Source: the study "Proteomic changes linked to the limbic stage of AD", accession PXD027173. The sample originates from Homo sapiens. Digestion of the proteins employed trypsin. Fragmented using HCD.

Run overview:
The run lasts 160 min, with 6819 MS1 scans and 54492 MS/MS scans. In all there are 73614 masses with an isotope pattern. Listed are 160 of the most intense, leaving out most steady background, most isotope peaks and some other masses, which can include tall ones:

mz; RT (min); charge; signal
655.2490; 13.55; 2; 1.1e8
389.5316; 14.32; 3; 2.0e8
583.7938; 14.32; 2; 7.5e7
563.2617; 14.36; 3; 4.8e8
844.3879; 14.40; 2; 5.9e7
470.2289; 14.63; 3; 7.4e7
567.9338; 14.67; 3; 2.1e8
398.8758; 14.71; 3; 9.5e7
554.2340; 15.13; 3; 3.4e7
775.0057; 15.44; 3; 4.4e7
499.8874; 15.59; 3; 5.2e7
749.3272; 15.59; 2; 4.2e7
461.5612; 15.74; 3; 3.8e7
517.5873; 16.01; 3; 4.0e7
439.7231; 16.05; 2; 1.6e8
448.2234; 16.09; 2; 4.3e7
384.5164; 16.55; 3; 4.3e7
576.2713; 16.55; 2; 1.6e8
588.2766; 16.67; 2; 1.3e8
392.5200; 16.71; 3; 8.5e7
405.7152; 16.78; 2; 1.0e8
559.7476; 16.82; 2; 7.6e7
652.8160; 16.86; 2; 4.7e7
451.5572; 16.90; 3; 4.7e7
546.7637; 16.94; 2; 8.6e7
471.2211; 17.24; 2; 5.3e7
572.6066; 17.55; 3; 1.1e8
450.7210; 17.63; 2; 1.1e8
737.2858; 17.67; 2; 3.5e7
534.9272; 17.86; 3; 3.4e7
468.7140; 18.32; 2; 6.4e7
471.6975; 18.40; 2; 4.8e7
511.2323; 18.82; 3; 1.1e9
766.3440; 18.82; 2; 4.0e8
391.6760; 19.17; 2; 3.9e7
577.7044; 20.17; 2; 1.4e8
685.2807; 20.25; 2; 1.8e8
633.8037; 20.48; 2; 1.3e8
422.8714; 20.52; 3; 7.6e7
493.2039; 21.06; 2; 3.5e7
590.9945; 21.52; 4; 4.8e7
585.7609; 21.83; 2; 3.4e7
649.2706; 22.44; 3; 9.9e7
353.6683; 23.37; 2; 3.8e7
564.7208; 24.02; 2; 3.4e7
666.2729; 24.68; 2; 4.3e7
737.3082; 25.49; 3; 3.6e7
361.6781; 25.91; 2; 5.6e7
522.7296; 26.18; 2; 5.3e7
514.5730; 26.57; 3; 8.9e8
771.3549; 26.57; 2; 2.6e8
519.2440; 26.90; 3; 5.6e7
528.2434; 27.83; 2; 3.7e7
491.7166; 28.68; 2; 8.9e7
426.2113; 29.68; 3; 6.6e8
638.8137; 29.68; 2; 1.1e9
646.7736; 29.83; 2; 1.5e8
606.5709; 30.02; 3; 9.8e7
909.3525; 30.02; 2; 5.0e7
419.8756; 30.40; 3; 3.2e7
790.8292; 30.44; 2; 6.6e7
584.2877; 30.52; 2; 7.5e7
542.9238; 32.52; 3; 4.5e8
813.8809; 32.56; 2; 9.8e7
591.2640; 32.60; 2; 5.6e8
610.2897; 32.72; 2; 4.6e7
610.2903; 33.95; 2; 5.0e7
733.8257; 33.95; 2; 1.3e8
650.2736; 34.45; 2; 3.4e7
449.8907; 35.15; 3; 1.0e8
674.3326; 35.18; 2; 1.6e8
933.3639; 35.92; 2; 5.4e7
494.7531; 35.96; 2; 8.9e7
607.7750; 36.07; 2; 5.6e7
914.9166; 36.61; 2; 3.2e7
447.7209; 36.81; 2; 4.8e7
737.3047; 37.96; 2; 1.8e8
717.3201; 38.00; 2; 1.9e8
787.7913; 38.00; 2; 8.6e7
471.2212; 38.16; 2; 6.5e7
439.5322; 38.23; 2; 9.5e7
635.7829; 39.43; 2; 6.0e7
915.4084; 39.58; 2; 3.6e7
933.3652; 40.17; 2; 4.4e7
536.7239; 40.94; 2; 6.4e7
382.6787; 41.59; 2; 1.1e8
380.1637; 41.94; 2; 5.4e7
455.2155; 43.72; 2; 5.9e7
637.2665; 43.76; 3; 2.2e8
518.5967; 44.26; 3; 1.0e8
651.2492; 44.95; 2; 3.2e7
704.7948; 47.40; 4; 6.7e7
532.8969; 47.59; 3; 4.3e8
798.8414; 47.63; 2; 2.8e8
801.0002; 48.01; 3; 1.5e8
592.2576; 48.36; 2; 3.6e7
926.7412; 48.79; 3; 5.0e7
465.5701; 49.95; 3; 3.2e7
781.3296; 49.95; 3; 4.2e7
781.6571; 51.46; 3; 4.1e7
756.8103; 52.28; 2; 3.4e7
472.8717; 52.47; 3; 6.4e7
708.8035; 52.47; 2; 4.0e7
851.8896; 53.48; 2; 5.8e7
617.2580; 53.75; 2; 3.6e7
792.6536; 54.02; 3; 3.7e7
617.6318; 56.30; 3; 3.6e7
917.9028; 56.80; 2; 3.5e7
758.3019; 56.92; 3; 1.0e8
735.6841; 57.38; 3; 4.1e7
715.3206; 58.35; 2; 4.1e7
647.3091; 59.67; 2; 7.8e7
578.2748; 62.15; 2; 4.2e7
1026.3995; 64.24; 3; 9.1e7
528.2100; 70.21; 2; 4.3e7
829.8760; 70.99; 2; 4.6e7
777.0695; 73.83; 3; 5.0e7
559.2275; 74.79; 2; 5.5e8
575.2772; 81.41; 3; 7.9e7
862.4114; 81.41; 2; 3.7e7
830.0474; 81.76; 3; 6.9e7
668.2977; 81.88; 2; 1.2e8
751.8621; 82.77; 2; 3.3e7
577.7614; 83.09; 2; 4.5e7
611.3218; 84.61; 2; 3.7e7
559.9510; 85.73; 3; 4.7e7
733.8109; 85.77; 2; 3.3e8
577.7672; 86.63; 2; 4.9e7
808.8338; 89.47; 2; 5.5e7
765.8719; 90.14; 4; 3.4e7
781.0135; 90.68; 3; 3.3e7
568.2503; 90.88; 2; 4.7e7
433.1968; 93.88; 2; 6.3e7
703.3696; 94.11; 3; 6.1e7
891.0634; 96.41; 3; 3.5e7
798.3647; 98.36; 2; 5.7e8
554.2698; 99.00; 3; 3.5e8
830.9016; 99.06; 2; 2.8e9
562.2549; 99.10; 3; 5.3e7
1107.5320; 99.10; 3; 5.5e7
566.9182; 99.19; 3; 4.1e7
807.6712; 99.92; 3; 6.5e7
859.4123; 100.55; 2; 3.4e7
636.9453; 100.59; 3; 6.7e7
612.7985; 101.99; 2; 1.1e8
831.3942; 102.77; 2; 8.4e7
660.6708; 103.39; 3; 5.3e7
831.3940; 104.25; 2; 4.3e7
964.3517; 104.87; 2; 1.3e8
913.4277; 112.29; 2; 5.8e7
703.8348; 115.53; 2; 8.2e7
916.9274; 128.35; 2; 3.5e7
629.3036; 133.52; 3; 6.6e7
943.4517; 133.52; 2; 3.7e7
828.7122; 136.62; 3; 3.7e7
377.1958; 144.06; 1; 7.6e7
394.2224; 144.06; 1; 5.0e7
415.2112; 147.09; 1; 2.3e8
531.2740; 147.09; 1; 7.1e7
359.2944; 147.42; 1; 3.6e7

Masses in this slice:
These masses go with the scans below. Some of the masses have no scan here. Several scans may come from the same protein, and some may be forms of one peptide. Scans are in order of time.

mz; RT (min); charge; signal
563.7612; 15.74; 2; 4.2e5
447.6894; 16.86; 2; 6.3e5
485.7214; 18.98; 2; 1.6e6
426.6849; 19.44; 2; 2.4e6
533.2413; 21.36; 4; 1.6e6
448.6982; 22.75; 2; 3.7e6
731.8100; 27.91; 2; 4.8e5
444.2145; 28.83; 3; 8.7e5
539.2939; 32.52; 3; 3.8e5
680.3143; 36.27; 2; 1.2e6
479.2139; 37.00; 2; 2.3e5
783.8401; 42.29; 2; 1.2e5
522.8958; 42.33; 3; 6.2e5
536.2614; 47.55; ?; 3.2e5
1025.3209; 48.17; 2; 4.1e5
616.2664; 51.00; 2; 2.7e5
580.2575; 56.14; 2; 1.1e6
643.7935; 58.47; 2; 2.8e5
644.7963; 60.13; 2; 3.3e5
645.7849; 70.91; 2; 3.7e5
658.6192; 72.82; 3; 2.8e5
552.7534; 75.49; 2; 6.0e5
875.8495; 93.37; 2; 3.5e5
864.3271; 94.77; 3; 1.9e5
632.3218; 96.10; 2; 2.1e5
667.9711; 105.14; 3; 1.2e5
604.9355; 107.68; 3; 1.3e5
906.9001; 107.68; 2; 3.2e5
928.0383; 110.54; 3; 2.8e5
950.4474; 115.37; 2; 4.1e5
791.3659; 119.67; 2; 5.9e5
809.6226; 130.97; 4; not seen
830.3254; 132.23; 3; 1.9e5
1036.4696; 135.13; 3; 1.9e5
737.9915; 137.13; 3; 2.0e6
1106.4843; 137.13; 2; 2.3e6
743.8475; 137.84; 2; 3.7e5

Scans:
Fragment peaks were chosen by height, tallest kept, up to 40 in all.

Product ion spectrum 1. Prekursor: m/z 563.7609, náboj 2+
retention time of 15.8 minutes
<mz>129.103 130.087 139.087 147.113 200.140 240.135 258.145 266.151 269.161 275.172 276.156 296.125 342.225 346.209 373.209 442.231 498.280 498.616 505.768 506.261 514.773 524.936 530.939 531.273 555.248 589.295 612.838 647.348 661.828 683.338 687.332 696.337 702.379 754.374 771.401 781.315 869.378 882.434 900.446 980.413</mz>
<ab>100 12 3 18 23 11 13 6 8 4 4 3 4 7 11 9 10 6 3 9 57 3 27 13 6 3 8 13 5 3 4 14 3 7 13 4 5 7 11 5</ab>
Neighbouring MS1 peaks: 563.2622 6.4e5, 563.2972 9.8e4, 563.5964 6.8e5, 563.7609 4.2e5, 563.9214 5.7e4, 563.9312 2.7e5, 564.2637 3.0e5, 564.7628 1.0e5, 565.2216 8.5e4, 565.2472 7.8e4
Peaks accounted for: 129.10 (y1-H2O) | 130.09 (y1-NH3) | 147.11 (y1) | 240.14 (b2-H2O) | 258.15 (b2) | 275.17 (y2) | 346.21 (y3) | 514.77 (parent-H3PO4²⁺) | 555.25 (parent-NH3²⁺) | 589.30 (y5) | 683.34 (b6-H3PO4) | 702.38 (y6) | 754.37 (b7-H3PO4) | 771.40 (y7-H3PO4) | 781.32 (b6) | 869.38 (y7) | 882.43 (b8-H3PO4) | 900.45 (y8-H3PO4) | 980.41 (b8)
Peptide: KES[+79.9663]LNEAQK
Reliability: 99%

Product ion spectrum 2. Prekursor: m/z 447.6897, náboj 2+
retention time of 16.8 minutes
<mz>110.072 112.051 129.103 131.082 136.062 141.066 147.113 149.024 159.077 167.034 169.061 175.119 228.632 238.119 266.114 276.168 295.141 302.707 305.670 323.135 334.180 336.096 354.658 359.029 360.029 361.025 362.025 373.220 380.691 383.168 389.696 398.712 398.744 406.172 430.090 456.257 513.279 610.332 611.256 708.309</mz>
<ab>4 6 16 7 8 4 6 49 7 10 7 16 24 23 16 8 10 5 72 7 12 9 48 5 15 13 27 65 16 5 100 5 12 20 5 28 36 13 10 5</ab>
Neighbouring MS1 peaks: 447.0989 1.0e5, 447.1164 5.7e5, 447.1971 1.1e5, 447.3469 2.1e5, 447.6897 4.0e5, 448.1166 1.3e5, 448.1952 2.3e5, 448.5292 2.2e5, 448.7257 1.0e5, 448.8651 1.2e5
Peaks accounted for: 159.08 (a2) | 169.06 (b2-H2O) | 175.12 (y1) | 228.63 (y4-H3PO4²⁺) | 266.11 (b3-H2O) | 276.17 (y2) | 305.67 (y6-H3PO4²⁺) | 323.14 (b4-H2O) | 334.18 (y7-H3PO4²⁺) | 336.10 (internal PGT[+79.9663]) | 354.66 (y6²⁺) | 373.22 (y3) | 383.17 (y7²⁺) | 456.26 (y4-H3PO4) | 513.28 (y5-H3PO4) | 610.33 (y6-H3PO4) | 611.26 (y5) | 708.31 (y6)
Peptide: EGPGT[+79.9663]PTR
Reliability: 99%

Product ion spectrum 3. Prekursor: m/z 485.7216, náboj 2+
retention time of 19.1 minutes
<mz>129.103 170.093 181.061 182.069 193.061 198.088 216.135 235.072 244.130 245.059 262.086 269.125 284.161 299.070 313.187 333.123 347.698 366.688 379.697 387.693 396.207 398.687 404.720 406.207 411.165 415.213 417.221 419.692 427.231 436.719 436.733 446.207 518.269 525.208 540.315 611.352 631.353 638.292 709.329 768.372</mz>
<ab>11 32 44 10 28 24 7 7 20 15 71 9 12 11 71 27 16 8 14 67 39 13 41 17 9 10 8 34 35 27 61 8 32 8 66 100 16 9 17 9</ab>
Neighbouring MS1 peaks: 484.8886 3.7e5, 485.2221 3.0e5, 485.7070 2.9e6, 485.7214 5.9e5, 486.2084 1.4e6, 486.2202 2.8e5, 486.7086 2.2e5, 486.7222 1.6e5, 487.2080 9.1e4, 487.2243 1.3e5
Peaks accounted for: 417.22 (y3) | 436.73 (parent-H3PO4²⁺) | 518.27 (y4) | 631.35 (y5)
Peptide: T[+79.9663]GTLTQNR
Reliability: 60%
Runners-up: TGT[+79.9663]LTQNR, probability 30%

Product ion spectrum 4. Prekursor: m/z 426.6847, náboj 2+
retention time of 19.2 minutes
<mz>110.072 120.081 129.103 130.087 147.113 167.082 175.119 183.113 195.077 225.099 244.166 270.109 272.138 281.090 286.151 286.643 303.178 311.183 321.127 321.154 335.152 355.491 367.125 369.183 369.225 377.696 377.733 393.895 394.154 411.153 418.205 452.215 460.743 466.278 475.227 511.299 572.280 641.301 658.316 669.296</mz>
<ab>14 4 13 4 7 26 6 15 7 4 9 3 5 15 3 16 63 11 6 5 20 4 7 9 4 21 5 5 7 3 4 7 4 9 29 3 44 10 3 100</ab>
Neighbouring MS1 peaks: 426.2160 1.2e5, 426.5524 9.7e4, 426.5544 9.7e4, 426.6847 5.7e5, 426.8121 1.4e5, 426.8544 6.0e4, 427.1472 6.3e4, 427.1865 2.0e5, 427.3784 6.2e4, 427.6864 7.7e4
Peaks accounted for: 175.12 (y1) | 183.11 (b2-H3PO4) | 270.11 (internal PGD) | 281.09 (b2) | 286.15 (y2-NH3) | 286.64 (y5²⁺) | 303.18 (y2) | 321.15 (y6-H3PO4²⁺) | 377.70 (parent-H3PO4²⁺) | 418.21 (y3) | 452.22 (b5-H3PO4) | 475.23 (y4) | 572.28 (y5) | 641.30 (y6-H3PO4)
Peptide: IS[+79.9663]PGDQR
Reliability: 99%

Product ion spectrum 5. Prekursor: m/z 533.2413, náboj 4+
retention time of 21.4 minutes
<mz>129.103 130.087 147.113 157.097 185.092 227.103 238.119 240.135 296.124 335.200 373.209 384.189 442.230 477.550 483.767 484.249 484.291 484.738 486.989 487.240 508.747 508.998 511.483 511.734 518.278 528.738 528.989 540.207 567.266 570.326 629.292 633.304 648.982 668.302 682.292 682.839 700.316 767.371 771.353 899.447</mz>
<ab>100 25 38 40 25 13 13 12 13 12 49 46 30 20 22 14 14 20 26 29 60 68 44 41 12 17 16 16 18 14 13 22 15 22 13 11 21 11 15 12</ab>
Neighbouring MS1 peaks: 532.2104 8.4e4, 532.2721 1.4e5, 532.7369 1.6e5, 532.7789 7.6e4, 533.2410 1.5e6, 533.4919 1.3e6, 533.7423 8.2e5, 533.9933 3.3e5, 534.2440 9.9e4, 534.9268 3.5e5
Peaks accounted for: none
Peptide: no confident match

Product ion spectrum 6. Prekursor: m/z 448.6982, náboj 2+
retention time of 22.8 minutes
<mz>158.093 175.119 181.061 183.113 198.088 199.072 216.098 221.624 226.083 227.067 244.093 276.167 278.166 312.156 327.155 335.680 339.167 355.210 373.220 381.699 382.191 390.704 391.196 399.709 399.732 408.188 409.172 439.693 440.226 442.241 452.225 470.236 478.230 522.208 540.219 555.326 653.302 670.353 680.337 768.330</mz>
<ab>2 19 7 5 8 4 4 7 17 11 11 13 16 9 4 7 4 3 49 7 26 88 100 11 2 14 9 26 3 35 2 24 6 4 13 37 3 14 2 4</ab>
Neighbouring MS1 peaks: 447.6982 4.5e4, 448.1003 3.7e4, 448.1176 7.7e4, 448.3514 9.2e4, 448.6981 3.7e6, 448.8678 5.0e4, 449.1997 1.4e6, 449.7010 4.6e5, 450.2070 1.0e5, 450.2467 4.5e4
Peaks accounted for: 158.09 (y1-NH3) | 175.12 (y1) | 216.10 (a2) | 221.62 (y4-H3PO4²⁺) | 226.08 (b2-H2O) | 227.07 (b2-NH3) | 244.09 (b2) | 276.17 (y2) | 278.17 (y5-H3PO4²⁺) | 327.16 (y5²⁺) | 335.68 (y6-H3PO4²⁺) | 339.17 (b3-H2O) | 355.21 (y3-H2O) | 373.22 (y3) | 399.71 (parent-H3PO4²⁺) | 439.69 (parent-H2O²⁺) | 442.24 (y4-H3PO4) | 522.21 (y4-H2O) | 540.22 (y4) | 555.33 (y5-H3PO4) | 653.30 (y5) | 670.35 (y6-H3PO4) | 768.33 (y6)
Peptide: QDIS[+79.9663]PTR
Reliability: 99%

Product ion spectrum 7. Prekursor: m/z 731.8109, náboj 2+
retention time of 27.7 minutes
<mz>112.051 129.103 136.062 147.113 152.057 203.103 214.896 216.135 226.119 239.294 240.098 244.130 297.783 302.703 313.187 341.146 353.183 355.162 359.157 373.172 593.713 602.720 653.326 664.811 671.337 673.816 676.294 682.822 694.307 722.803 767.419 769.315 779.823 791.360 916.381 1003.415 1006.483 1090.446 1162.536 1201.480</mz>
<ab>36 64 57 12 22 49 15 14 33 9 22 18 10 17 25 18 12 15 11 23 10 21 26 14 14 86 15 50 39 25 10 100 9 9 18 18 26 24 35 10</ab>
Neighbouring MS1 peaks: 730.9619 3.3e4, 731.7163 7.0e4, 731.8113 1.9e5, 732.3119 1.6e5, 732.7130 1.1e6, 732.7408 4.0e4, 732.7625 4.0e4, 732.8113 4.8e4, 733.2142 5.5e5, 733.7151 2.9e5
Peaks accounted for: 203.10 (y2) | 216.14 (a2) | 226.12 (b2-H2O) | 244.13 (b2) | 313.19 (internal PSK) | 355.16 (b3-H2O) | 359.16 (y4-H3PO4) | 373.17 (b3) | 671.34 (y7-H3PO4) | 676.29 (b6-H2O) | 682.82 (parent-H3PO4²⁺) | 694.31 (b6) | 722.80 (parent-H2O²⁺) | 769.32 (y7) | 791.36 (b7) | 916.38 (y8) | 1003.42 (y9) | 1006.48 (b9) | 1090.45 (y10) | 1162.54 (b11-H3PO4) | 1201.48 (y11-H2O)
Peptide: DKESSFPSKSS[+79.9663]PS
Reliability: 80%
Runners-up: DKESSFPSKS[+79.9663]SPS, probability 15%

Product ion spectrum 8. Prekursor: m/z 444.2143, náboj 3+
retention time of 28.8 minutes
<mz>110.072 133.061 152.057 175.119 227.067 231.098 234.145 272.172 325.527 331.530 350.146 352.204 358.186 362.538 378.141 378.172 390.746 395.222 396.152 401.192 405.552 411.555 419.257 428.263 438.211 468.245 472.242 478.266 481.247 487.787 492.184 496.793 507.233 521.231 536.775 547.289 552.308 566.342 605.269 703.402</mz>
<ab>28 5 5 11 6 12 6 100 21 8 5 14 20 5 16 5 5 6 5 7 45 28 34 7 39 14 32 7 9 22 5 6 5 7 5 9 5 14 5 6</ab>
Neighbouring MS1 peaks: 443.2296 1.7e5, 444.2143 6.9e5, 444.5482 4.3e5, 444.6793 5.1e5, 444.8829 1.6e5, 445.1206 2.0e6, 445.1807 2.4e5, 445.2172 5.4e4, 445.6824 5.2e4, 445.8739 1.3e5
Peaks accounted for: 110.07 (imm H) | 175.12 (y1) | 231.10 (a2) | 272.17 (y2) | 358.19 (y9³⁺) | 378.14 (b3-H2O) | 390.75 (y7-H3PO4²⁺) | 396.15 (b3) | 411.56 (parent-H3PO4³⁺) | 419.26 (y8-H3PO4²⁺) | 438.21 (parent-H2O³⁺) | 468.25 (y8²⁺) | 481.25 (b9-H3PO4²⁺) | 487.79 (y9-H3PO4²⁺) | 492.18 (b5-H2O) | 521.23 (b9-H2O²⁺) | 536.78 (y9²⁺) | 552.31 (y10-H3PO4²⁺) | 605.27 (b6-H2O)
Peptide: EEHGGLIRS[+79.9663]PR
Reliability: 99%

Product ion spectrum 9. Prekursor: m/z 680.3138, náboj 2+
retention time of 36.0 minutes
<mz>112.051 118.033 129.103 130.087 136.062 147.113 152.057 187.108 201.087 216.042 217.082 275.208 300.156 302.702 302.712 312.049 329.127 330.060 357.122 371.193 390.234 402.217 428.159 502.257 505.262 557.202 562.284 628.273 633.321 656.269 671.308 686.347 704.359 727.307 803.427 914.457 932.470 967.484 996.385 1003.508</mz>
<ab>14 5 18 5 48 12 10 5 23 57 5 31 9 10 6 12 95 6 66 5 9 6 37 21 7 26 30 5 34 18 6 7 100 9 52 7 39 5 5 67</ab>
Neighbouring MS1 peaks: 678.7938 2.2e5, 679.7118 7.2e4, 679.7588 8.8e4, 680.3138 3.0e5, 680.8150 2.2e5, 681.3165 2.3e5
Peaks accounted for: 129.10 (y1-H2O) | 130.09 (y1-NH3) | 147.11 (y1) | 201.09 (internal AE) | 216.04 (a1) | 275.21 (y2) | 300.16 (internal AEV) | 329.13 (a2) | 357.12 (b2) | 371.19 (internal AEVA) | 390.23 (y3) | 402.22 (y8²⁺) | 428.16 (b3) | 502.26 (y10²⁺) | 505.26 (y4) | 557.20 (b4) | 562.28 (y5) | 628.27 (a5) | 633.32 (y6) | 656.27 (b5) | 671.31 (parent-H2O²⁺) | 686.35 (y7-H2O) | 704.36 (y7) | 727.31 (b6) | 803.43 (y8) | 914.46 (y9-H2O) | 932.47 (y9) | 1003.51 (y10)
Peptide: Y[+79.9663]LAEVAAGDDKK
Reliability: 99%

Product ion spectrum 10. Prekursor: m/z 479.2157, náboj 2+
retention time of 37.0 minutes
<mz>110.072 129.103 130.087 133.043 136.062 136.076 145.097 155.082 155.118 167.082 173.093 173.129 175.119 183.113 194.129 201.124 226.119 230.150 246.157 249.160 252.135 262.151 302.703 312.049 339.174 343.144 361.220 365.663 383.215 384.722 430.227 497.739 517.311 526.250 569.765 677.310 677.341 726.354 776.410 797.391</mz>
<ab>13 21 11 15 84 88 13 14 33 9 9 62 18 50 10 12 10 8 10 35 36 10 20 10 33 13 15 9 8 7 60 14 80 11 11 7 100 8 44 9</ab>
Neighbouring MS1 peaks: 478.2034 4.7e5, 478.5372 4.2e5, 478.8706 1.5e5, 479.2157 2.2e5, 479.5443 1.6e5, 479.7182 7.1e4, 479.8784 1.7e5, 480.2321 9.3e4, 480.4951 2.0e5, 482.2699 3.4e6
Peaks accounted for: 133.04 (imm C(cam)) | 175.12 (y1) | 183.11 (b2-H3PO4) | 262.15 (y2) | 339.17 (y6²⁺) | 343.14 (b3-H3PO4) | 361.22 (y3) | 430.23 (parent-H3PO4²⁺) | 517.31 (y5) | 677.34 (y6) | 776.41 (y7)
Peptide: T[+79.9663]VC[+57.0215]GVVSR
Reliability: 99%

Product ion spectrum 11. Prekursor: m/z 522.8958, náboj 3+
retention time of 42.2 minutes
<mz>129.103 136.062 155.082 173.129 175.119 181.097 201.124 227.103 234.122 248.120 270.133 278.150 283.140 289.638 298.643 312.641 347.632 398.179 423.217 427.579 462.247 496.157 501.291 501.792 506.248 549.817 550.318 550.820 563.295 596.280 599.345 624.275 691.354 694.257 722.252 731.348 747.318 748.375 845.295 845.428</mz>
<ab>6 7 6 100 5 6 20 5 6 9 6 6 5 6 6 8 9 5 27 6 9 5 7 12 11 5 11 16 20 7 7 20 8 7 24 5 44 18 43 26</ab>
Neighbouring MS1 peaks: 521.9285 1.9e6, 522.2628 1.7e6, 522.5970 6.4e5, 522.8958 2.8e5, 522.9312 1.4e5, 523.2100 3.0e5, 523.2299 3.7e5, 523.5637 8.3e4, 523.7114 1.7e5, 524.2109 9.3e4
Peaks accounted for: 175.12 (y1) | 248.12 (b5-H3PO4²⁺) | 283.14 (internal PGQ) | 312.64 (b6-H3PO4²⁺) | 398.18 (b4-H3PO4) | 423.22 (y7²⁺) | 462.25 (y3) | 496.16 (b4) | 563.30 (y4) | 624.28 (b6-H3PO4) | 691.35 (y5) | 694.26 (a6) | 722.25 (b6) | 731.35 (y6-NH3) | 748.38 (y6) | 845.43 (y7)
Peptide: GDRS[+79.9663]PEPGQTWTR
Reliability: 99%

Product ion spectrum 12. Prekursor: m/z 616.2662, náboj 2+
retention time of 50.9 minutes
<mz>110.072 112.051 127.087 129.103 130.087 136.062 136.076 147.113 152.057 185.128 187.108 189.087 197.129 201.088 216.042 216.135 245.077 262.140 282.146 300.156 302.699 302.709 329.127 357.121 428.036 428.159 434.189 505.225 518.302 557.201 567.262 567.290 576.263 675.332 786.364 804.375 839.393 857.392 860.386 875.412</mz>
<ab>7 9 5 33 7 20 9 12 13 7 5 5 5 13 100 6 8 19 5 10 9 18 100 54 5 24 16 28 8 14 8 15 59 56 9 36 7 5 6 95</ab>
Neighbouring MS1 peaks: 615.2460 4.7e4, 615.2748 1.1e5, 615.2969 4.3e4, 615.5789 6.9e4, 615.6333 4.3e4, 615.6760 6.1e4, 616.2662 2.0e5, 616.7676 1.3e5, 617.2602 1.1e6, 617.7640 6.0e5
Compared with scan 9, the neutral mass is about 128.10 Da lighter. The peaks in common include scan 9's b2, b3, b4 and y1. Moved by the same mass: that scan's y3 to 262.14 (y2 here), y5 to 434.19 (y4 here), y6 to 505.23 (y5 here), y7 to 576.26 (y6 here), y8 to 675.33 (y7 here).
Peaks accounted for: 129.10 (y1-H2O) | 130.09 (y1-NH3) | 136.08 (imm Y) | 147.11 (y1) | 185.13 (internal LA) | 201.09 (internal AE) | 216.04 (a1) | 262.14 (y2) | 282.15 (internal AEV-H2O) | 300.16 (internal AEV) | 329.13 (a2) | 357.12 (b2) | 428.16 (b3) | 434.19 (y4) | 505.23 (y5) | 557.20 (b4) | 576.26 (y6) | 675.33 (y7) | 786.36 (y8-H2O) | 804.38 (y8) | 875.41 (y9)
Peptide: Y[+79.9663]LAEVAAGDDK
Reliability: 99%

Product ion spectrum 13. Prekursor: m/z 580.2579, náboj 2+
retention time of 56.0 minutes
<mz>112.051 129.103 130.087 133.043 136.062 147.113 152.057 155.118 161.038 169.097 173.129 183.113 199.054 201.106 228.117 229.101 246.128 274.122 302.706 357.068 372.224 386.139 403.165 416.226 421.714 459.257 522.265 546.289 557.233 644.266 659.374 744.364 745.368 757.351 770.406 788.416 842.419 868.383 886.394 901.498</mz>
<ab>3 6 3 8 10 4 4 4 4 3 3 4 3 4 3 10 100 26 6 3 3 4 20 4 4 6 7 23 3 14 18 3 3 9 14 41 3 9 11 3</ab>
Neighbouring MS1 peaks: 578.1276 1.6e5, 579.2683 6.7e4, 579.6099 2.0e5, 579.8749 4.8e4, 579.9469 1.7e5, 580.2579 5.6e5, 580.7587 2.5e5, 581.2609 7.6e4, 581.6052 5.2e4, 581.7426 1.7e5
Peaks accounted for: 129.10 (y1-H2O) | 130.09 (y1-NH3) | 133.04 (a1) | 147.11 (y1) | 246.13 (a2) | 274.12 (b2) | 372.22 (y4-H3PO4) | 403.17 (b3) | 459.26 (y5-H3PO4) | 546.29 (y6-H3PO4) | 557.23 (y5) | 644.27 (y6) | 659.37 (y7-H3PO4) | 757.35 (y7) | 788.42 (y8-H3PO4) | 868.38 (y8-H2O) | 886.39 (y8) | 901.50 (y9-H3PO4)
Peptide: C[+57.0215]IELSSGS[+79.9663]VK
Reliability: 65%
Runners-up: C[+57.0215]IELSS[+79.9663]GSVK, probability 35%

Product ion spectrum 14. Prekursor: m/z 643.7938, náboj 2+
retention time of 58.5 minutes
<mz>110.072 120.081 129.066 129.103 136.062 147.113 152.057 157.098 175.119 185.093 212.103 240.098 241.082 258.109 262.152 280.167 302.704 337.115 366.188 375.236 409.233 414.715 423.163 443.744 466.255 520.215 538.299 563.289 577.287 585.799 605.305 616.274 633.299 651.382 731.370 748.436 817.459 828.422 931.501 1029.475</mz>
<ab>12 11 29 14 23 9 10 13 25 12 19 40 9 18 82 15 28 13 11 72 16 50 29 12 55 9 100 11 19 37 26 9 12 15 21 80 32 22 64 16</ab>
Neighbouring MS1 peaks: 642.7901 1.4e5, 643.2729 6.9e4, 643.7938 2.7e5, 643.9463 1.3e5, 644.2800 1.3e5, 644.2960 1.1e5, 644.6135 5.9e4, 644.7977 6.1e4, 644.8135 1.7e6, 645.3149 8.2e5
Peaks accounted for: 175.12 (y1) | 240.10 (b2-H2O) | 241.08 (b2-NH3) | 258.11 (b2) | 262.15 (y2) | 375.24 (y3) | 409.23 (y7-H3PO4²⁺) | 466.26 (y8-H3PO4²⁺) | 538.30 (y4) | 651.38 (y5) | 748.44 (y6) | 817.46 (y7-H3PO4) | 931.50 (y8-H3PO4) | 1029.48 (y8)
Peptide: EQNS[+79.9663]PIYISR
Reliability: 99%

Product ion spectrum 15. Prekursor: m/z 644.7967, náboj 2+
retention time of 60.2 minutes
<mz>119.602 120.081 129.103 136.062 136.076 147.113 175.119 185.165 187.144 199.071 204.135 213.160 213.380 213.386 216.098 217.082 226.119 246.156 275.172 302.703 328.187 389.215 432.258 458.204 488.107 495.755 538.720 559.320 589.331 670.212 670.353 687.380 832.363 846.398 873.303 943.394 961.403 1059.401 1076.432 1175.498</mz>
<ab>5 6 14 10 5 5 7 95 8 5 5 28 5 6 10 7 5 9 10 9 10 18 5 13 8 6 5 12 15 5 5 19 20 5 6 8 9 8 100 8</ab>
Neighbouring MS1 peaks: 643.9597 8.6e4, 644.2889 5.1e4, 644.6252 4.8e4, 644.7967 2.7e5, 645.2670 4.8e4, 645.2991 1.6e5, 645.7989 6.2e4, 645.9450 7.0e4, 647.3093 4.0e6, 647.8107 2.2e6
Peaks accounted for: 129.10 (y1-H2O) | 136.08 (imm Y) | 147.11 (y1) | 185.17 (a2) | 204.14 (y2) | 213.16 (b2) | 275.17 (y3) | 328.19 (b3) | 389.22 (y4) | 488.11 (internal DEY[+79.9663]) | 538.72 (y9²⁺) | 589.33 (y6) | 832.36 (y7) | 943.39 (y8-H2O) | 961.40 (y8) | 1059.40 (y9-NH3) | 1076.43 (y9) | 1175.50 (y10)
Peptide: LVDEY[+79.9663]SLNAGK
Reliability: 99%

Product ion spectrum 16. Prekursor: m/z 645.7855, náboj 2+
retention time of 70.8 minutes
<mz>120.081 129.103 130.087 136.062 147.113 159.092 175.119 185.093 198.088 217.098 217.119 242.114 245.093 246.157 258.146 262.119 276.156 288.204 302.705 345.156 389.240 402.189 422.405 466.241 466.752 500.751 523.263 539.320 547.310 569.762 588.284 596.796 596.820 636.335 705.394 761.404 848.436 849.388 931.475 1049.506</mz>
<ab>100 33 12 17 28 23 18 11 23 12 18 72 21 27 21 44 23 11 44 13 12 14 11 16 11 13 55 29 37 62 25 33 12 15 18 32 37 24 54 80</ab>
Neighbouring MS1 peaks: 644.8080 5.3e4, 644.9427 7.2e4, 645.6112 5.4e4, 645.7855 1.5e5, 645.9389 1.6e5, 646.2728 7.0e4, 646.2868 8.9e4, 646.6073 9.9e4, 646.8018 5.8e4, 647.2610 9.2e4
Peaks accounted for: 120.08 (imm F) | 129.10 (y1-H2O) | 130.09 (y1-NH3) | 147.11 (y1) | 245.09 (b2-NH3) | 258.15 (y2-H2O) | 262.12 (b2) | 276.16 (y2) | 345.16 (b3-H3PO4) | 389.24 (y3) | 466.24 (y9-H3PO4²⁺) | 523.26 (y10-H3PO4²⁺) | 547.31 (y5) | 596.80 (parent-H3PO4²⁺) | 761.40 (y7) | 848.44 (y8) | 931.48 (y9-H3PO4)
Peptide: FNT[+79.9663]SDVSAIEK
Reliability: 98%

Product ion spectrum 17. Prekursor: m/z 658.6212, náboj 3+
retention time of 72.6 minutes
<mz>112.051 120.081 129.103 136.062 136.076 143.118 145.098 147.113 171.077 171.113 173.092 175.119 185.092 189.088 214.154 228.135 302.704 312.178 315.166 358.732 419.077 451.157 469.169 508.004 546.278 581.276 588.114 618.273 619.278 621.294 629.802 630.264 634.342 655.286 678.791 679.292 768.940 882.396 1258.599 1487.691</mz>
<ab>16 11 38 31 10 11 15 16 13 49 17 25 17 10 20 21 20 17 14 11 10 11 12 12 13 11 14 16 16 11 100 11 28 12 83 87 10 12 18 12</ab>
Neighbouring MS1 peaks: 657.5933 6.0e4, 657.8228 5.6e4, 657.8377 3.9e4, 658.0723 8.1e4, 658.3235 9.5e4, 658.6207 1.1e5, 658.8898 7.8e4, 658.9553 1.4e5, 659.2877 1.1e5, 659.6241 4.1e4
Peaks accounted for: 120.08 (imm F) | 143.12 (a2) | 171.08 (internal ST-H2O) | 171.11 (b2) | 175.12 (y1) | 185.09 (internal PS) | 189.09 (internal ST) | 228.14 (b3) | 312.18 (y2) | 315.17 (b4) | 546.28 (y4) | 581.28 (y10-H3PO4²⁺) | 618.27 (b7) | 629.80 (y11-H3PO4²⁺) | 630.26 (y10²⁺) | 678.79 (y11²⁺) | 679.29 (y11²⁺ isotope) | 1258.60 (y11-H3PO4)
Peptide: LGGSTSDPPSSQS[+79.9663]FSFHR
Reliability: 40%
Runners-up: LGGSTSDPPSS[+79.9663]QSFSFHR, probability 25%; LGGSTSDPPS[+79.9663]SQSFSFHR, probability 20%

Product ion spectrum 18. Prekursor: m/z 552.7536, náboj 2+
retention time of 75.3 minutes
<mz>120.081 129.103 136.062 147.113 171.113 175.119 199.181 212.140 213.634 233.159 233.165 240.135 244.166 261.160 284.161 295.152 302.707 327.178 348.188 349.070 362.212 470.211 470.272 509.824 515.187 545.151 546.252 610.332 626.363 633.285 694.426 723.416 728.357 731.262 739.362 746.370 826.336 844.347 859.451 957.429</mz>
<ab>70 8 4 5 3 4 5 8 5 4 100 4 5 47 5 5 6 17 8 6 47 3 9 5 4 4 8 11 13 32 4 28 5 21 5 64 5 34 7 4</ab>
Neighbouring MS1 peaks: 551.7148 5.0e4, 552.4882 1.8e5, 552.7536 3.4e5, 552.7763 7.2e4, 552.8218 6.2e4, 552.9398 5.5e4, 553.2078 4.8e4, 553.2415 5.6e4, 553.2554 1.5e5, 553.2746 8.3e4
Peaks accounted for: 120.08 (imm F) | 129.10 (y1-H2O) | 147.11 (y1) | 233.17 (a2) | 261.16 (b2) | 348.19 (y4) | 470.21 (y9-H2O²⁺) | 515.19 (y5) | 546.25 (y6-H3PO4) | 633.29 (y7-H3PO4) | 731.26 (y7) | 746.37 (y8-H3PO4) | 826.34 (y8-H2O) | 844.35 (y8) | 859.45 (y9-H3PO4) | 957.43 (y9)
Peptide: FLLSES[+79.9663]GSGK
Reliability: 90%
Runners-up: FLLSESGS[+79.9663]GK, probability 5%

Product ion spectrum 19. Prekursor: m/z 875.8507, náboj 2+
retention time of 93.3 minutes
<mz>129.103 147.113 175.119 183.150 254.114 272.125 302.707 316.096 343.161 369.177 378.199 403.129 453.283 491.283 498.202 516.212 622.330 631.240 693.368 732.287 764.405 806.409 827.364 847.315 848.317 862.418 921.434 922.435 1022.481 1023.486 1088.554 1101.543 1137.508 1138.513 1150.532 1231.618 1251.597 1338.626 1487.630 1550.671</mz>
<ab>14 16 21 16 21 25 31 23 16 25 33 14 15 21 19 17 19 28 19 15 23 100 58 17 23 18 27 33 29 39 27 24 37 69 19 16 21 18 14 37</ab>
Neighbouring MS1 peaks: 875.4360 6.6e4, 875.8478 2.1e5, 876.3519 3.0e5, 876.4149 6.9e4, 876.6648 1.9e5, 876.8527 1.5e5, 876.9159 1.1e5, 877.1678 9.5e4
Peaks accounted for: 129.10 (y1-H2O) | 147.11 (y1) | 316.10 (b3-H3PO4) | 378.20 (y4) | 403.13 (b4-H3PO4) | 491.28 (y5) | 516.21 (b5-H3PO4) | 622.33 (y6) | 631.24 (b6-H3PO4) | 732.29 (b7-H3PO4) | 806.41 (y8) | 847.32 (b8-H3PO4) | 921.43 (y9) | 1022.48 (y10) | 1137.51 (y11)
Peptide: MS[+79.9663]DSLDTDPSMLGSSK
Reliability: 50%
Runners-up: MSDS[+79.9663]LDTDPSMLGSSK, probability 45%

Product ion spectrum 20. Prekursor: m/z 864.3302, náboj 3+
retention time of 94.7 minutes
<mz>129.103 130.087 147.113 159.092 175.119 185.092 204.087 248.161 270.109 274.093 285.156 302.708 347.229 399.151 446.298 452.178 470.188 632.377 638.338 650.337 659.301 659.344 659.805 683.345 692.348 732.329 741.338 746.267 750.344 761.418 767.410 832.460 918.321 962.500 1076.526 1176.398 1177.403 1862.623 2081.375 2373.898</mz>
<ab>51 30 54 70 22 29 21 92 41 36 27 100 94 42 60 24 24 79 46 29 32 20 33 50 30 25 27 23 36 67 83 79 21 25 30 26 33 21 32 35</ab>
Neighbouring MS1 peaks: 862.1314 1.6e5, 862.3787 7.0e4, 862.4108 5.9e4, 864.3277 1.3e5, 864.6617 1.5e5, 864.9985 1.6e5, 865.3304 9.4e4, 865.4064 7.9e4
Peaks accounted for: 129.10 (y1-H2O) | 130.09 (y1-NH3) | 147.11 (y1) | 159.09 (imm W) | 248.16 (y2) | 270.11 (b3) | 347.23 (y3) | 399.15 (b4) | 446.30 (y4) | 452.18 (b5-H2O) | 470.19 (b5) | 632.38 (y5) | 659.30 (y12-H3PO4²⁺) | 659.81 (y12-H3PO4²⁺ isotope) | 746.27 (b7) | 761.42 (y6) | 832.46 (y7) | 918.32 (b9) | 1076.53 (y9) | 1176.40 (b11) | 1177.40 (b11 isotope)
Peptide: GPDEAM[+15.9949]EDGEEGS[+79.9663]DDEAEWVVTK
Reliability: 99%

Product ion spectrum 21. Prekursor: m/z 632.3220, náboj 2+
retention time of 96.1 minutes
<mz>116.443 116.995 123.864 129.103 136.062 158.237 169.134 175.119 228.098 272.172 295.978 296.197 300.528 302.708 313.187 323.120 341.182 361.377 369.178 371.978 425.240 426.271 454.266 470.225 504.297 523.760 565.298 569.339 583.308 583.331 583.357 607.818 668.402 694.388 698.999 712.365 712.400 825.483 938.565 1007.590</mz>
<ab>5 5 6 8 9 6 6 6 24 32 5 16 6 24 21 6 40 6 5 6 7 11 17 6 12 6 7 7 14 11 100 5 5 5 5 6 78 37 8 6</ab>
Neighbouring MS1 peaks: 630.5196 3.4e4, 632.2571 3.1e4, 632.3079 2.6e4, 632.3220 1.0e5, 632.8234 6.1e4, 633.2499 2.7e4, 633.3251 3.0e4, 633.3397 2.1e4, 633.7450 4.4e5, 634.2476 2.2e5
Peaks accounted for: 175.12 (y1) | 228.10 (b3-H3PO4) | 272.17 (y2) | 341.18 (b4-H3PO4) | 454.27 (b5-H3PO4) | 504.30 (y9-H3PO4²⁺) | 583.31 (b6-H3PO4) | 583.33 (parent-H3PO4²⁺) | 583.36 (y5) | 694.39 (y6-H2O) | 712.40 (y6) | 825.48 (y7) | 938.57 (y8) | 1007.59 (y9-H3PO4)
Peptide: TGS[+79.9663]LIEPTIPR
Reliability: 95%

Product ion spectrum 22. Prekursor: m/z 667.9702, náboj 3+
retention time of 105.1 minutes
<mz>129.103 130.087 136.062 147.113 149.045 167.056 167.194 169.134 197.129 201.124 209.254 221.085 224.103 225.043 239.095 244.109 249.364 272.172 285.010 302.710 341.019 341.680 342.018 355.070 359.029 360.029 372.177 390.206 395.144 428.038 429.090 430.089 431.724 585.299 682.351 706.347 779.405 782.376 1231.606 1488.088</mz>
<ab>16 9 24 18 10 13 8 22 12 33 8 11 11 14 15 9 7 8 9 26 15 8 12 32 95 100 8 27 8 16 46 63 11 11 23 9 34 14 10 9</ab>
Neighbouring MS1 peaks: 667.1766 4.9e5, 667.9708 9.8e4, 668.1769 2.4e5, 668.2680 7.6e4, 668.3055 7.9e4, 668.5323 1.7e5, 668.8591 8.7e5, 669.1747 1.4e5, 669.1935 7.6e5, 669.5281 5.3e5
Peaks accounted for: 224.10 (b3-H2O) | 272.17 (y2) | 341.68 (y6²⁺) | 390.21 (y7²⁺) | 431.72 (y8-H3PO4²⁺) | 585.30 (y5) | 682.35 (y6) | 779.41 (y7) | 782.38 (y14-H3PO4²⁺)
Peptide: GSPVSEIGWET[+79.9663]PPPESPR
Reliability: 90%

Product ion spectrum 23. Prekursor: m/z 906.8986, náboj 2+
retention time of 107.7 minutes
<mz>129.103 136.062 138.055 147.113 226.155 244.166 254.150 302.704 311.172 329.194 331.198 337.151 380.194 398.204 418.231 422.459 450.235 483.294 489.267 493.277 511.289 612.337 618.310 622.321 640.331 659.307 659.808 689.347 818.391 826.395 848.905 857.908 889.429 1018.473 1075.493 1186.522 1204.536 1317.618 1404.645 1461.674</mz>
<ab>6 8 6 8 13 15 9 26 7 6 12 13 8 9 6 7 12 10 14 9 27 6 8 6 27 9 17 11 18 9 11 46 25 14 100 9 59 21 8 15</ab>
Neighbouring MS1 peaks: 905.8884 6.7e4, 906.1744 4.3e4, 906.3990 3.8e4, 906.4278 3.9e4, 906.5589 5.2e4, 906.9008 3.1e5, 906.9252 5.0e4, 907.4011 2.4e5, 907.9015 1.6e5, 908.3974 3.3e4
Peaks accounted for: 129.10 (y1-H2O) | 147.11 (y1) | 226.16 (y2-H2O) | 244.17 (y2) | 254.15 (b3-H3PO4) | 311.17 (b4-H3PO4) | 331.20 (y3) | 398.20 (b5-H3PO4) | 418.23 (y4) | 489.27 (y5) | 511.29 (b6-H3PO4) | 618.31 (y6) | 640.33 (b7-H3PO4) | 659.31 (y13²⁺) | 689.35 (y7) | 818.39 (y8) | 826.40 (b9-H3PO4) | 857.91 (parent-H3PO4²⁺) | 889.43 (y9) | 1018.47 (y10) | 1075.49 (y11) | 1186.52 (y12-H2O) | 1204.54 (y12) | 1317.62 (y13) | 1404.65 (y14) | 1461.67 (y15)
Peptide: AS[+79.9663]LGSLEGEAEAEASSPK
Reliability: 99%

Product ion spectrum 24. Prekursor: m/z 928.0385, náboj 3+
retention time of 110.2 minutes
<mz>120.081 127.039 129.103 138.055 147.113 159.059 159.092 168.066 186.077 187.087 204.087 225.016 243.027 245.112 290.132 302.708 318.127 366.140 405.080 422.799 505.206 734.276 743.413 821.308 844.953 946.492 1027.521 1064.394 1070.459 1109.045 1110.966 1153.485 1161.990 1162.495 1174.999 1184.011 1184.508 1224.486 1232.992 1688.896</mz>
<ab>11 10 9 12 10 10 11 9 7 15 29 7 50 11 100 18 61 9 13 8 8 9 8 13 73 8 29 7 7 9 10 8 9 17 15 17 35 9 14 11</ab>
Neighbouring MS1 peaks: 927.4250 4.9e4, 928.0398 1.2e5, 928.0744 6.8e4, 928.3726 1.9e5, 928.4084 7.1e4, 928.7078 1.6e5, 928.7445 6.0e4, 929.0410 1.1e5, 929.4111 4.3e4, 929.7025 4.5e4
Peaks accounted for: 120.08 (imm F) | 129.10 (y1-H2O) | 147.11 (y1) | 159.09 (imm W) | 245.11 (y2-NH3) | 290.13 (a2) | 318.13 (b2) | 505.21 (internal FDNQ) | 734.28 (y6) | 821.31 (y7) | 1064.39 (y9) | 1184.01 (y21-H3PO4²⁺) | 1184.51 (y21-H3PO4²⁺ isotope) | 1224.49 (y21-NH3²⁺) | 1232.99 (y21²⁺)
Peptide: MWFDNQIHEADTTEDQSGTS[+79.9663]FDK
Reliability: 40%
Runners-up: MWFDNQIHEADTTEDQSGT[+79.9663]SFDK, probability 20%

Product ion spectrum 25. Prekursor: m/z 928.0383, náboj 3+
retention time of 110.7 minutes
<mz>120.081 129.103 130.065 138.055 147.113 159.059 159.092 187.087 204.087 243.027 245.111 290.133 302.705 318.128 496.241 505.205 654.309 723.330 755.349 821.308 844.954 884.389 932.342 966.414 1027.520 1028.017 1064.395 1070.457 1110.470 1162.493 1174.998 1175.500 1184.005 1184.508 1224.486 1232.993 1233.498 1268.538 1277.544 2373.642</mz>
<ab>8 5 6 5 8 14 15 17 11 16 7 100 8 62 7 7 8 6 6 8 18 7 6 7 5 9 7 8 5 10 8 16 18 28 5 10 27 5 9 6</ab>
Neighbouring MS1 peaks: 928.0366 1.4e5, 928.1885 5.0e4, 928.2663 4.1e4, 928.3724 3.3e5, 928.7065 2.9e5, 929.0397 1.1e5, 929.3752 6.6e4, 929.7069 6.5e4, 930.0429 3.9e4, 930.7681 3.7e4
Peaks accounted for: 120.08 (imm F) | 129.10 (y1-H2O) | 147.11 (y1) | 159.09 (imm W) | 245.11 (y2-NH3) | 290.13 (a2) | 318.13 (b2) | 496.24 (y4) | 505.21 (internal FDNQ) | 654.31 (y6) | 723.33 (y7-H3PO4) | 821.31 (y7) | 932.34 (y8-NH3) | 966.41 (y9-H3PO4) | 1064.40 (y9) | 1110.47 (y20-H3PO4²⁺) | 1184.01 (y21-H3PO4²⁺) | 1184.51 (y21-H3PO4²⁺ isotope) | 1224.49 (y21-NH3²⁺) | 1232.99 (y21²⁺) | 1233.50 (y21²⁺ isotope)
Peptide: MWFDNQIHEADTTEDQS[+79.9663]GTSFDK
Reliability: 85%

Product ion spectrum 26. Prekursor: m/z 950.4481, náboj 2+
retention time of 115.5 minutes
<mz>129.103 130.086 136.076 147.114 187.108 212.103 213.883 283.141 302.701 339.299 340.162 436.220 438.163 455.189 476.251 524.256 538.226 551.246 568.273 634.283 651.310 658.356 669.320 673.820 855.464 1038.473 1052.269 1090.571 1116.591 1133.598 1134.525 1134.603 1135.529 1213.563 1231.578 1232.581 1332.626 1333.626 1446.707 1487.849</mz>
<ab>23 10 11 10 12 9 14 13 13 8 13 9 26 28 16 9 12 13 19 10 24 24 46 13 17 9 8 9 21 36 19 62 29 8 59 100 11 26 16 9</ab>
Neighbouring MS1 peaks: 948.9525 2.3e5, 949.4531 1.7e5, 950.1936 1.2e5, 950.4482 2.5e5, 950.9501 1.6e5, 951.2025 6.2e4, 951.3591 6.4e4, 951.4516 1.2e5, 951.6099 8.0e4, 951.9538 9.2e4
Peaks accounted for: 129.10 (y1-H2O) | 130.09 (y1-NH3) | 147.11 (y1) | 212.10 (internal PN) | 283.14 (internal PNA) | 340.16 (internal GPNA) | 438.16 (b5-NH3) | 455.19 (b5) | 551.25 (b6-NH3) | 568.27 (b6) | 651.31 (b7-H2O) | 658.36 (y5) | 669.32 (b7) | 1133.60 (y10-H3PO4) | 1134.53 (y9) | 1213.56 (y10-H2O) | 1231.58 (y10) | 1332.63 (y11)
Peptide: DGPNALTPPPTT[+79.9663]PEWVK
Reliability: 70%
Runners-up: DGPNALTPPPT[+79.9663]TPEWVK, probability 20%

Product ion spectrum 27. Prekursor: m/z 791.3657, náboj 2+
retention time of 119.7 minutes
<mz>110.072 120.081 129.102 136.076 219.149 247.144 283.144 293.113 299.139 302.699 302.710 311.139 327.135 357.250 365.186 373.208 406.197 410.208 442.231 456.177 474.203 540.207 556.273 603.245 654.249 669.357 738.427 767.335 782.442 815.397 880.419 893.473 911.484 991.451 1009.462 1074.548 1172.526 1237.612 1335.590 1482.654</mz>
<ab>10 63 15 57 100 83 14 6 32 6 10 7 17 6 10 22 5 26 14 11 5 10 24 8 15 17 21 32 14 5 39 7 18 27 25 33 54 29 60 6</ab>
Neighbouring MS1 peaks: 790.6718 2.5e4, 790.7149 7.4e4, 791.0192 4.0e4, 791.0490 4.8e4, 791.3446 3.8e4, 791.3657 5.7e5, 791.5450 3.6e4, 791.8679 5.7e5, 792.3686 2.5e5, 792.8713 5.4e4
Peaks accounted for: 120.08 (imm F) | 129.10 (y1-H2O) | 136.08 (imm Y) | 219.15 (a2) | 247.14 (b2) | 283.14 (internal FY-CO) | 293.11 (internal YE) | 299.14 (internal YY-CO) | 311.14 (internal FY) | 327.14 (internal YY) | 373.21 (y3) | 406.20 (internal YEI) | 410.21 (b3) | 442.23 (y4-H3PO4) | 456.18 (internal YYE) | 474.20 (internal FYY) | 540.21 (y4) | 556.27 (y5-H3PO4) | 603.25 (internal FYYE) | 654.25 (y5) | 669.36 (y6-H3PO4) | 767.34 (y6) | 782.44 (y7-H3PO4) | 815.40 (b6) | 880.42 (y7) | 911.48 (y8-H3PO4) | 991.45 (y8-H2O) | 1009.46 (y8) | 1074.55 (y9-H3PO4) | 1172.53 (y9) | 1237.61 (y10-H3PO4) | 1335.59 (y10) | 1482.65 (y11)
Peptide: VFYYEILNS[+79.9663]PEK
Reliability: 99%

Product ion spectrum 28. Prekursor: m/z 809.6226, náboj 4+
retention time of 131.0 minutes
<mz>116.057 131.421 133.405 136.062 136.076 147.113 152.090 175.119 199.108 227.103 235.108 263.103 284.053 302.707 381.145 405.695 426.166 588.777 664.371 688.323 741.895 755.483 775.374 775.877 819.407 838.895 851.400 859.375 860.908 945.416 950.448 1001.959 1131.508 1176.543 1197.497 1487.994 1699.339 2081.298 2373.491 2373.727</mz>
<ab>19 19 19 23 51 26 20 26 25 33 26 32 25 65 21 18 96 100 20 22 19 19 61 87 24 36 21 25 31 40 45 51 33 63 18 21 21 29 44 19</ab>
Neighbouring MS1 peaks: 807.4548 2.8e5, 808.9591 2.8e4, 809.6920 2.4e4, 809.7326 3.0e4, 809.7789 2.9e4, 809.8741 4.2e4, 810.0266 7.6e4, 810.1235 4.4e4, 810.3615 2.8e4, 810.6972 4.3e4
Peaks accounted for: 147.11 (y1) | 588.78 (y10²⁺) | 688.32 (b12²⁺) | 819.41 (y7) | 950.45 (y8) | 1131.51 (b10) | 1176.54 (y10)
Peptide: KLES[+79.9663]PPPSTNPFLEDEPTPEMEELATEK
Reliability: 50%
Runners-up: KLESPPPS[+79.9663]TNPFLEDEPTPEMEELATEK, probability 5%

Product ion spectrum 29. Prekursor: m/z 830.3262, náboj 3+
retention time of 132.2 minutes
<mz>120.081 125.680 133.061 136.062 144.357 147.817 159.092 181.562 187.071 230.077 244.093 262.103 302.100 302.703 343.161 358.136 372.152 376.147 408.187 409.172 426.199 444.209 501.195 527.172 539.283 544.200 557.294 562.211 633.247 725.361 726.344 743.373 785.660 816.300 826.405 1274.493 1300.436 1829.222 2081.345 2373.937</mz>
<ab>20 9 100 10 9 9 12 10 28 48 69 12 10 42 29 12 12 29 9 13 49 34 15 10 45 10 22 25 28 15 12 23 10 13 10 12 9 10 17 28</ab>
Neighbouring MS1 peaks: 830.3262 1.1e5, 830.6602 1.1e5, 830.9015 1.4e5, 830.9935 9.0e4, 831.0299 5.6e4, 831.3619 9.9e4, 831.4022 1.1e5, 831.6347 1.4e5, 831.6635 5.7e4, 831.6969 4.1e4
Peaks accounted for: 133.06 (y1) | 159.09 (imm W) | 187.07 (internal GE) | 230.08 (b2) | 244.09 (y2-H2O) | 262.10 (y2) | 302.10 (y3-NH3) | 343.16 (b3) | 358.14 (y4-H2O) | 376.15 (y4) | 426.20 (b4-H2O) | 444.21 (b4) | 539.28 (b5-H2O) | 544.20 (y6-H2O) | 557.29 (b5) | 562.21 (y6) | 633.25 (y7) | 725.36 (b6-H2O) | 726.34 (b6-NH3) | 743.37 (b6) | 816.30 (y9-NH3) | 826.41 (b7-H2O) | 2373.94 (y22)
Peptide: DNLTLWTSDT[+79.9663]QGDEAEAGEGGEN
Reliability: 50%
Runners-up: DNLTLWTS[+79.9663]DTQGDEAEAGEGGEN, probability 40%; DNLTLWT[+79.9663]SDTQGDEAEAGEGGEN, probability 10%

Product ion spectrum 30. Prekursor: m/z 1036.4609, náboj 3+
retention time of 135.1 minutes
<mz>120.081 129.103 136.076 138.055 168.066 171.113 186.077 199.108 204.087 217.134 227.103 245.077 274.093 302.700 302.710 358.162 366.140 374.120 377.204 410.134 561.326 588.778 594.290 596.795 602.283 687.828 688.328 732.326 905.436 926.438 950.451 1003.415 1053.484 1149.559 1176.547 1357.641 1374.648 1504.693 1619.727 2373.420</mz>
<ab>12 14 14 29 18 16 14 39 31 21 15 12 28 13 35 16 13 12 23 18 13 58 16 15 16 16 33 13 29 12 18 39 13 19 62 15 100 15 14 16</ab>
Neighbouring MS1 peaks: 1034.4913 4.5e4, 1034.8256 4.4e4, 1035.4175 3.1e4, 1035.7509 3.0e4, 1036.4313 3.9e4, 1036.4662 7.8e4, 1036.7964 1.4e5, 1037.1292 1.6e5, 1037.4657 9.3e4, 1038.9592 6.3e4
Peaks accounted for: 120.08 (imm F) | 129.10 (y1-H2O) | 171.11 (internal PT-CO) | 199.11 (internal PT) | 227.10 (internal EP) | 245.08 (internal ED) | 358.16 (internal LED) | 374.12 (internal EDE) | 377.20 (y3) | 410.13 (b3) | 561.33 (y5) | 588.78 (y10²⁺) | 594.29 (internal PPPSTN) | 602.28 (internal PFLED) | 687.83 (y12²⁺) | 905.44 (b9-H3PO4) | 950.45 (y8) | 1003.42 (b9) | 1149.56 (b11-H3PO4) | 1176.55 (y10) | 1374.65 (y12)
Peptide: LES[+79.9663]PPPSTNPFLEDEPTPEMEELATEK
Reliability: 85%

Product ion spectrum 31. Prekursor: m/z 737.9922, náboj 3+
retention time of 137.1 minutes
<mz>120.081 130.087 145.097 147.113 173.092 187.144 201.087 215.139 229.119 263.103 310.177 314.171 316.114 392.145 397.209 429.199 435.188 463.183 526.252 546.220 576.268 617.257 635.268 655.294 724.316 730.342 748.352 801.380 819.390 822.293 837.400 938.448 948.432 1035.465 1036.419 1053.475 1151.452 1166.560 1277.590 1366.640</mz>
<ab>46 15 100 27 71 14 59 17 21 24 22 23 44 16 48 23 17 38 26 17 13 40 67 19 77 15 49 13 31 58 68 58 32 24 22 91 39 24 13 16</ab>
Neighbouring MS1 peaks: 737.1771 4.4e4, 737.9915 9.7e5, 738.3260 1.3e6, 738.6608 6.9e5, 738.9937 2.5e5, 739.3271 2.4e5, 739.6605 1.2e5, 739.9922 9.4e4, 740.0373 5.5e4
Peaks accounted for: 120.08 (imm F) | 130.09 (y1-NH3) | 145.10 (a2) | 147.11 (y1) | 173.09 (b2) | 187.14 (internal TL-CO) | 201.09 (internal EA) | 215.14 (internal TL) | 229.12 (internal LD) | 263.10 (internal FD) | 310.18 (y2) | 314.17 (internal EAI) | 316.11 (internal DEA) | 392.15 (internal FDE) | 397.21 (y3) | 429.20 (internal DEAI) | 435.19 (b4) | 463.18 (internal AFDE) | 526.25 (y4) | 546.22 (b5-H2O) | 617.26 (b6-H2O) | 635.27 (b6) | 655.29 (y5) | 724.32 (y6-H3PO4) | 730.34 (b7-H2O) | 748.35 (b7) | 801.38 (b8-H2O) | 819.39 (b8) | 822.29 (y6) | 837.40 (y7-H3PO4) | 938.45 (y8-H3PO4) | 948.43 (b9) | 1036.42 (y8) | 1053.48 (y9-H3PO4) | 1151.45 (y9) | 1166.56 (y10-H3PO4) | 1277.59 (b12) | 1366.64 (y12-H3PO4)
Peptide: TAFDEAIAELDTLS[+79.9663]EESYK
Reliability: 99%

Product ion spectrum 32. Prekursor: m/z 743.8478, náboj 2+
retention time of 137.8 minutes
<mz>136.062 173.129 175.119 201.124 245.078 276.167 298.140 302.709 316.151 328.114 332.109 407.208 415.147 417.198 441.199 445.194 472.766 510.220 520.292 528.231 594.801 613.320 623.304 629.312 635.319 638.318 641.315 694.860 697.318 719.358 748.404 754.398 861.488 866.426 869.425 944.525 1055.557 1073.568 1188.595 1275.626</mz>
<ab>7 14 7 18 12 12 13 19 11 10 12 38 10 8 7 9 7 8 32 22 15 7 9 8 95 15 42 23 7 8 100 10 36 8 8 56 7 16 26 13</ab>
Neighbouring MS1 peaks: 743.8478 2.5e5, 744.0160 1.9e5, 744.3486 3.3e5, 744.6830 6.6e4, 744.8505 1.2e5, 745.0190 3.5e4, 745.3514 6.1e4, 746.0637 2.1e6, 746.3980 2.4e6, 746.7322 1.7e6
Peaks accounted for: 173.13 (a2) | 175.12 (y1) | 201.12 (b2) | 245.08 (internal DE) | 276.17 (y2) | 298.14 (b3-H2O) | 316.15 (b3) | 332.11 (internal SDE) | 407.21 (y3) | 417.20 (a4) | 445.19 (b4) | 472.77 (y8-H3PO4²⁺) | 520.29 (y4) | 528.23 (b5-H3PO4) | 594.80 (y10-H3PO4²⁺) | 635.32 (y5) | 638.32 (y11-H3PO4²⁺) | 641.32 (b6-H3PO4) | 694.86 (parent-H3PO4²⁺) | 748.40 (y6) | 754.40 (b7-H3PO4) | 861.49 (y7) | 869.43 (b8-H3PO4) | 944.53 (y8-H3PO4) | 1073.57 (y9-H3PO4) | 1188.60 (y10-H3PO4) | 1275.63 (y11-H3PO4)
Peptide: LSDET[+79.9663]LIDIMTR
Reliability: 99%

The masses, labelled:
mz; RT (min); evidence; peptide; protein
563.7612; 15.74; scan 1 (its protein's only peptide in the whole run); KES[+79.9663]LNEAQK; SPTA1 (rests on one peptide)
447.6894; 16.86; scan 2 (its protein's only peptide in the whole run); EGPGT[+79.9663]PTR; ZBTB16 (rests on one peptide)
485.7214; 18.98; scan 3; T[+79.9663]GTLTQNR (site uncertain); ATP1A3 (or a close relative)
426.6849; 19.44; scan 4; IS[+79.9663]PGDQR; NPDC1
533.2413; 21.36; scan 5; no label; -
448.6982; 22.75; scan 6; QDIS[+79.9663]PTR; APBA1
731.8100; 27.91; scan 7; DKESSFPSKSS[+79.9663]PS (site uncertain); SLC4A10
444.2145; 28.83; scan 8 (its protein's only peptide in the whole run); EEHGGLIRS[+79.9663]PR; U2AF2 (rests on one peptide)
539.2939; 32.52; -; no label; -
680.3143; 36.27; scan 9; Y[+79.9663]LAEVAAGDDKK; YWHAZ
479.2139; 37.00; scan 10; T[+79.9663]VC[+57.0215]GVVSR; HK1
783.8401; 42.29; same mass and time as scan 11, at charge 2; GDRS[+79.9663]PEPGQTWTR; AHNAK
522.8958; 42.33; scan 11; GDRS[+79.9663]PEPGQTWTR; AHNAK
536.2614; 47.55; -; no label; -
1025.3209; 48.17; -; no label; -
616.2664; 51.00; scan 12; Y[+79.9663]LAEVAAGDDK; YWHAZ
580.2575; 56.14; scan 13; C[+57.0215]IELSSGS[+79.9663]VK (site uncertain); ATP1A3
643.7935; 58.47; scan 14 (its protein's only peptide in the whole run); EQNS[+79.9663]PIYISR; LIN7A (or a close relative) (rests on one peptide)
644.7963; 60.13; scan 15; LVDEY[+79.9663]SLNAGK; HK1
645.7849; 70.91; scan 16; FNT[+79.9663]SDVSAIEK; HK1
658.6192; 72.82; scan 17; LGGSTSDPPSSQS[+79.9663]FSFHR (site uncertain); SNTB1
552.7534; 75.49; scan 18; FLLSES[+79.9663]GSGK (site uncertain); HK1
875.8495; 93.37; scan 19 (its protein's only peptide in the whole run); MS[+79.9663]DSLDTDPSMLGSSK (site uncertain); RAB3B (rests on one peptide)
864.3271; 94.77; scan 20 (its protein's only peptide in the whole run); GPDEAM[+15.9949]EDGEEGS[+79.9663]DDEAEWVVTK; EHD2 (rests on one peptide)
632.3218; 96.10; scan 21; TGS[+79.9663]LIEPTIPR; PPFIA2
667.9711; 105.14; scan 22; GSPVSEIGWET[+79.9663]PPPESPR; SNTB1
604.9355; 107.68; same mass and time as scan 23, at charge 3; AS[+79.9663]LGSLEGEAEAEASSPK; AHNAK
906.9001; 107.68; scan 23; AS[+79.9663]LGSLEGEAEAEASSPK; AHNAK
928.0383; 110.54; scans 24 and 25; MWFDNQIHEADTTEDQS[+79.9663]GTSFDK; ATP1A3
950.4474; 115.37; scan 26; DGPNALTPPPTT[+79.9663]PEWVK (site uncertain); ATP1A3 (or a close relative)
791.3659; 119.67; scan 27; VFYYEILNS[+79.9663]PEK; YWHAZ (or a close relative)
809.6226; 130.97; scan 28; KLES[+79.9663]PPPSTNPFLEDEPTPEMEELATEK (uncertain); VPS53, if the peptide is right
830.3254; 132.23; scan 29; DNLTLWTSDT[+79.9663]QGDEAEAGEGGEN (site uncertain); YWHAZ
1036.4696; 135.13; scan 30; LES[+79.9663]PPPSTNPFLEDEPTPEMEELATEK; VPS53
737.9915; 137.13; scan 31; TAFDEAIAELDTLS[+79.9663]EESYK; YWHAZ
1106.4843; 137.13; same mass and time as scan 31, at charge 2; TAFDEAIAELDTLS[+79.9663]EESYK; YWHAZ
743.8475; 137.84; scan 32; LSDET[+79.9663]LIDIMTR; HK1

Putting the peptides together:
- Scans 3, 13, 25 and 26: 4 peptides of Sodium/potassium-transporting ATPase subunit alpha-3 (ATP1A3, P13637). These scans cover residues 65-81, 368-375, 381-403 and 449-458 of its 1013 residues. 2 of the peptides could also come from a close relative. Scan 24 may belong here too.
- Scans 9, 12, 27, 29 and 31: 5 peptides of 14-3-3 protein zeta/delta (YWHAZ, P63104). These scans cover residues 128-139, 176-187, 194-212 and 223-245 of its 245 residues. 1 of the peptides could also come from a close relative.
- Scans 10, 15, 16, 18 and 32: 5 peptides of Hexokinase-1 (HK1, P19367). These scans cover residues 31-42, 334-344, 442-451, 728-738 and 821-828 of its 917 residues.
- Scans 11 and 23: 2 peptides of Neuroblast differentiation-associated protein AHNAK (AHNAK, Q09666). These scans cover residues 90-102 and 5748-5765 of its 5890 residues.
- Scans 17 and 22: 2 peptides of Beta-1-syntrophin (SNTB1, Q13884). These scans cover residues 204-239 of its 538 residues.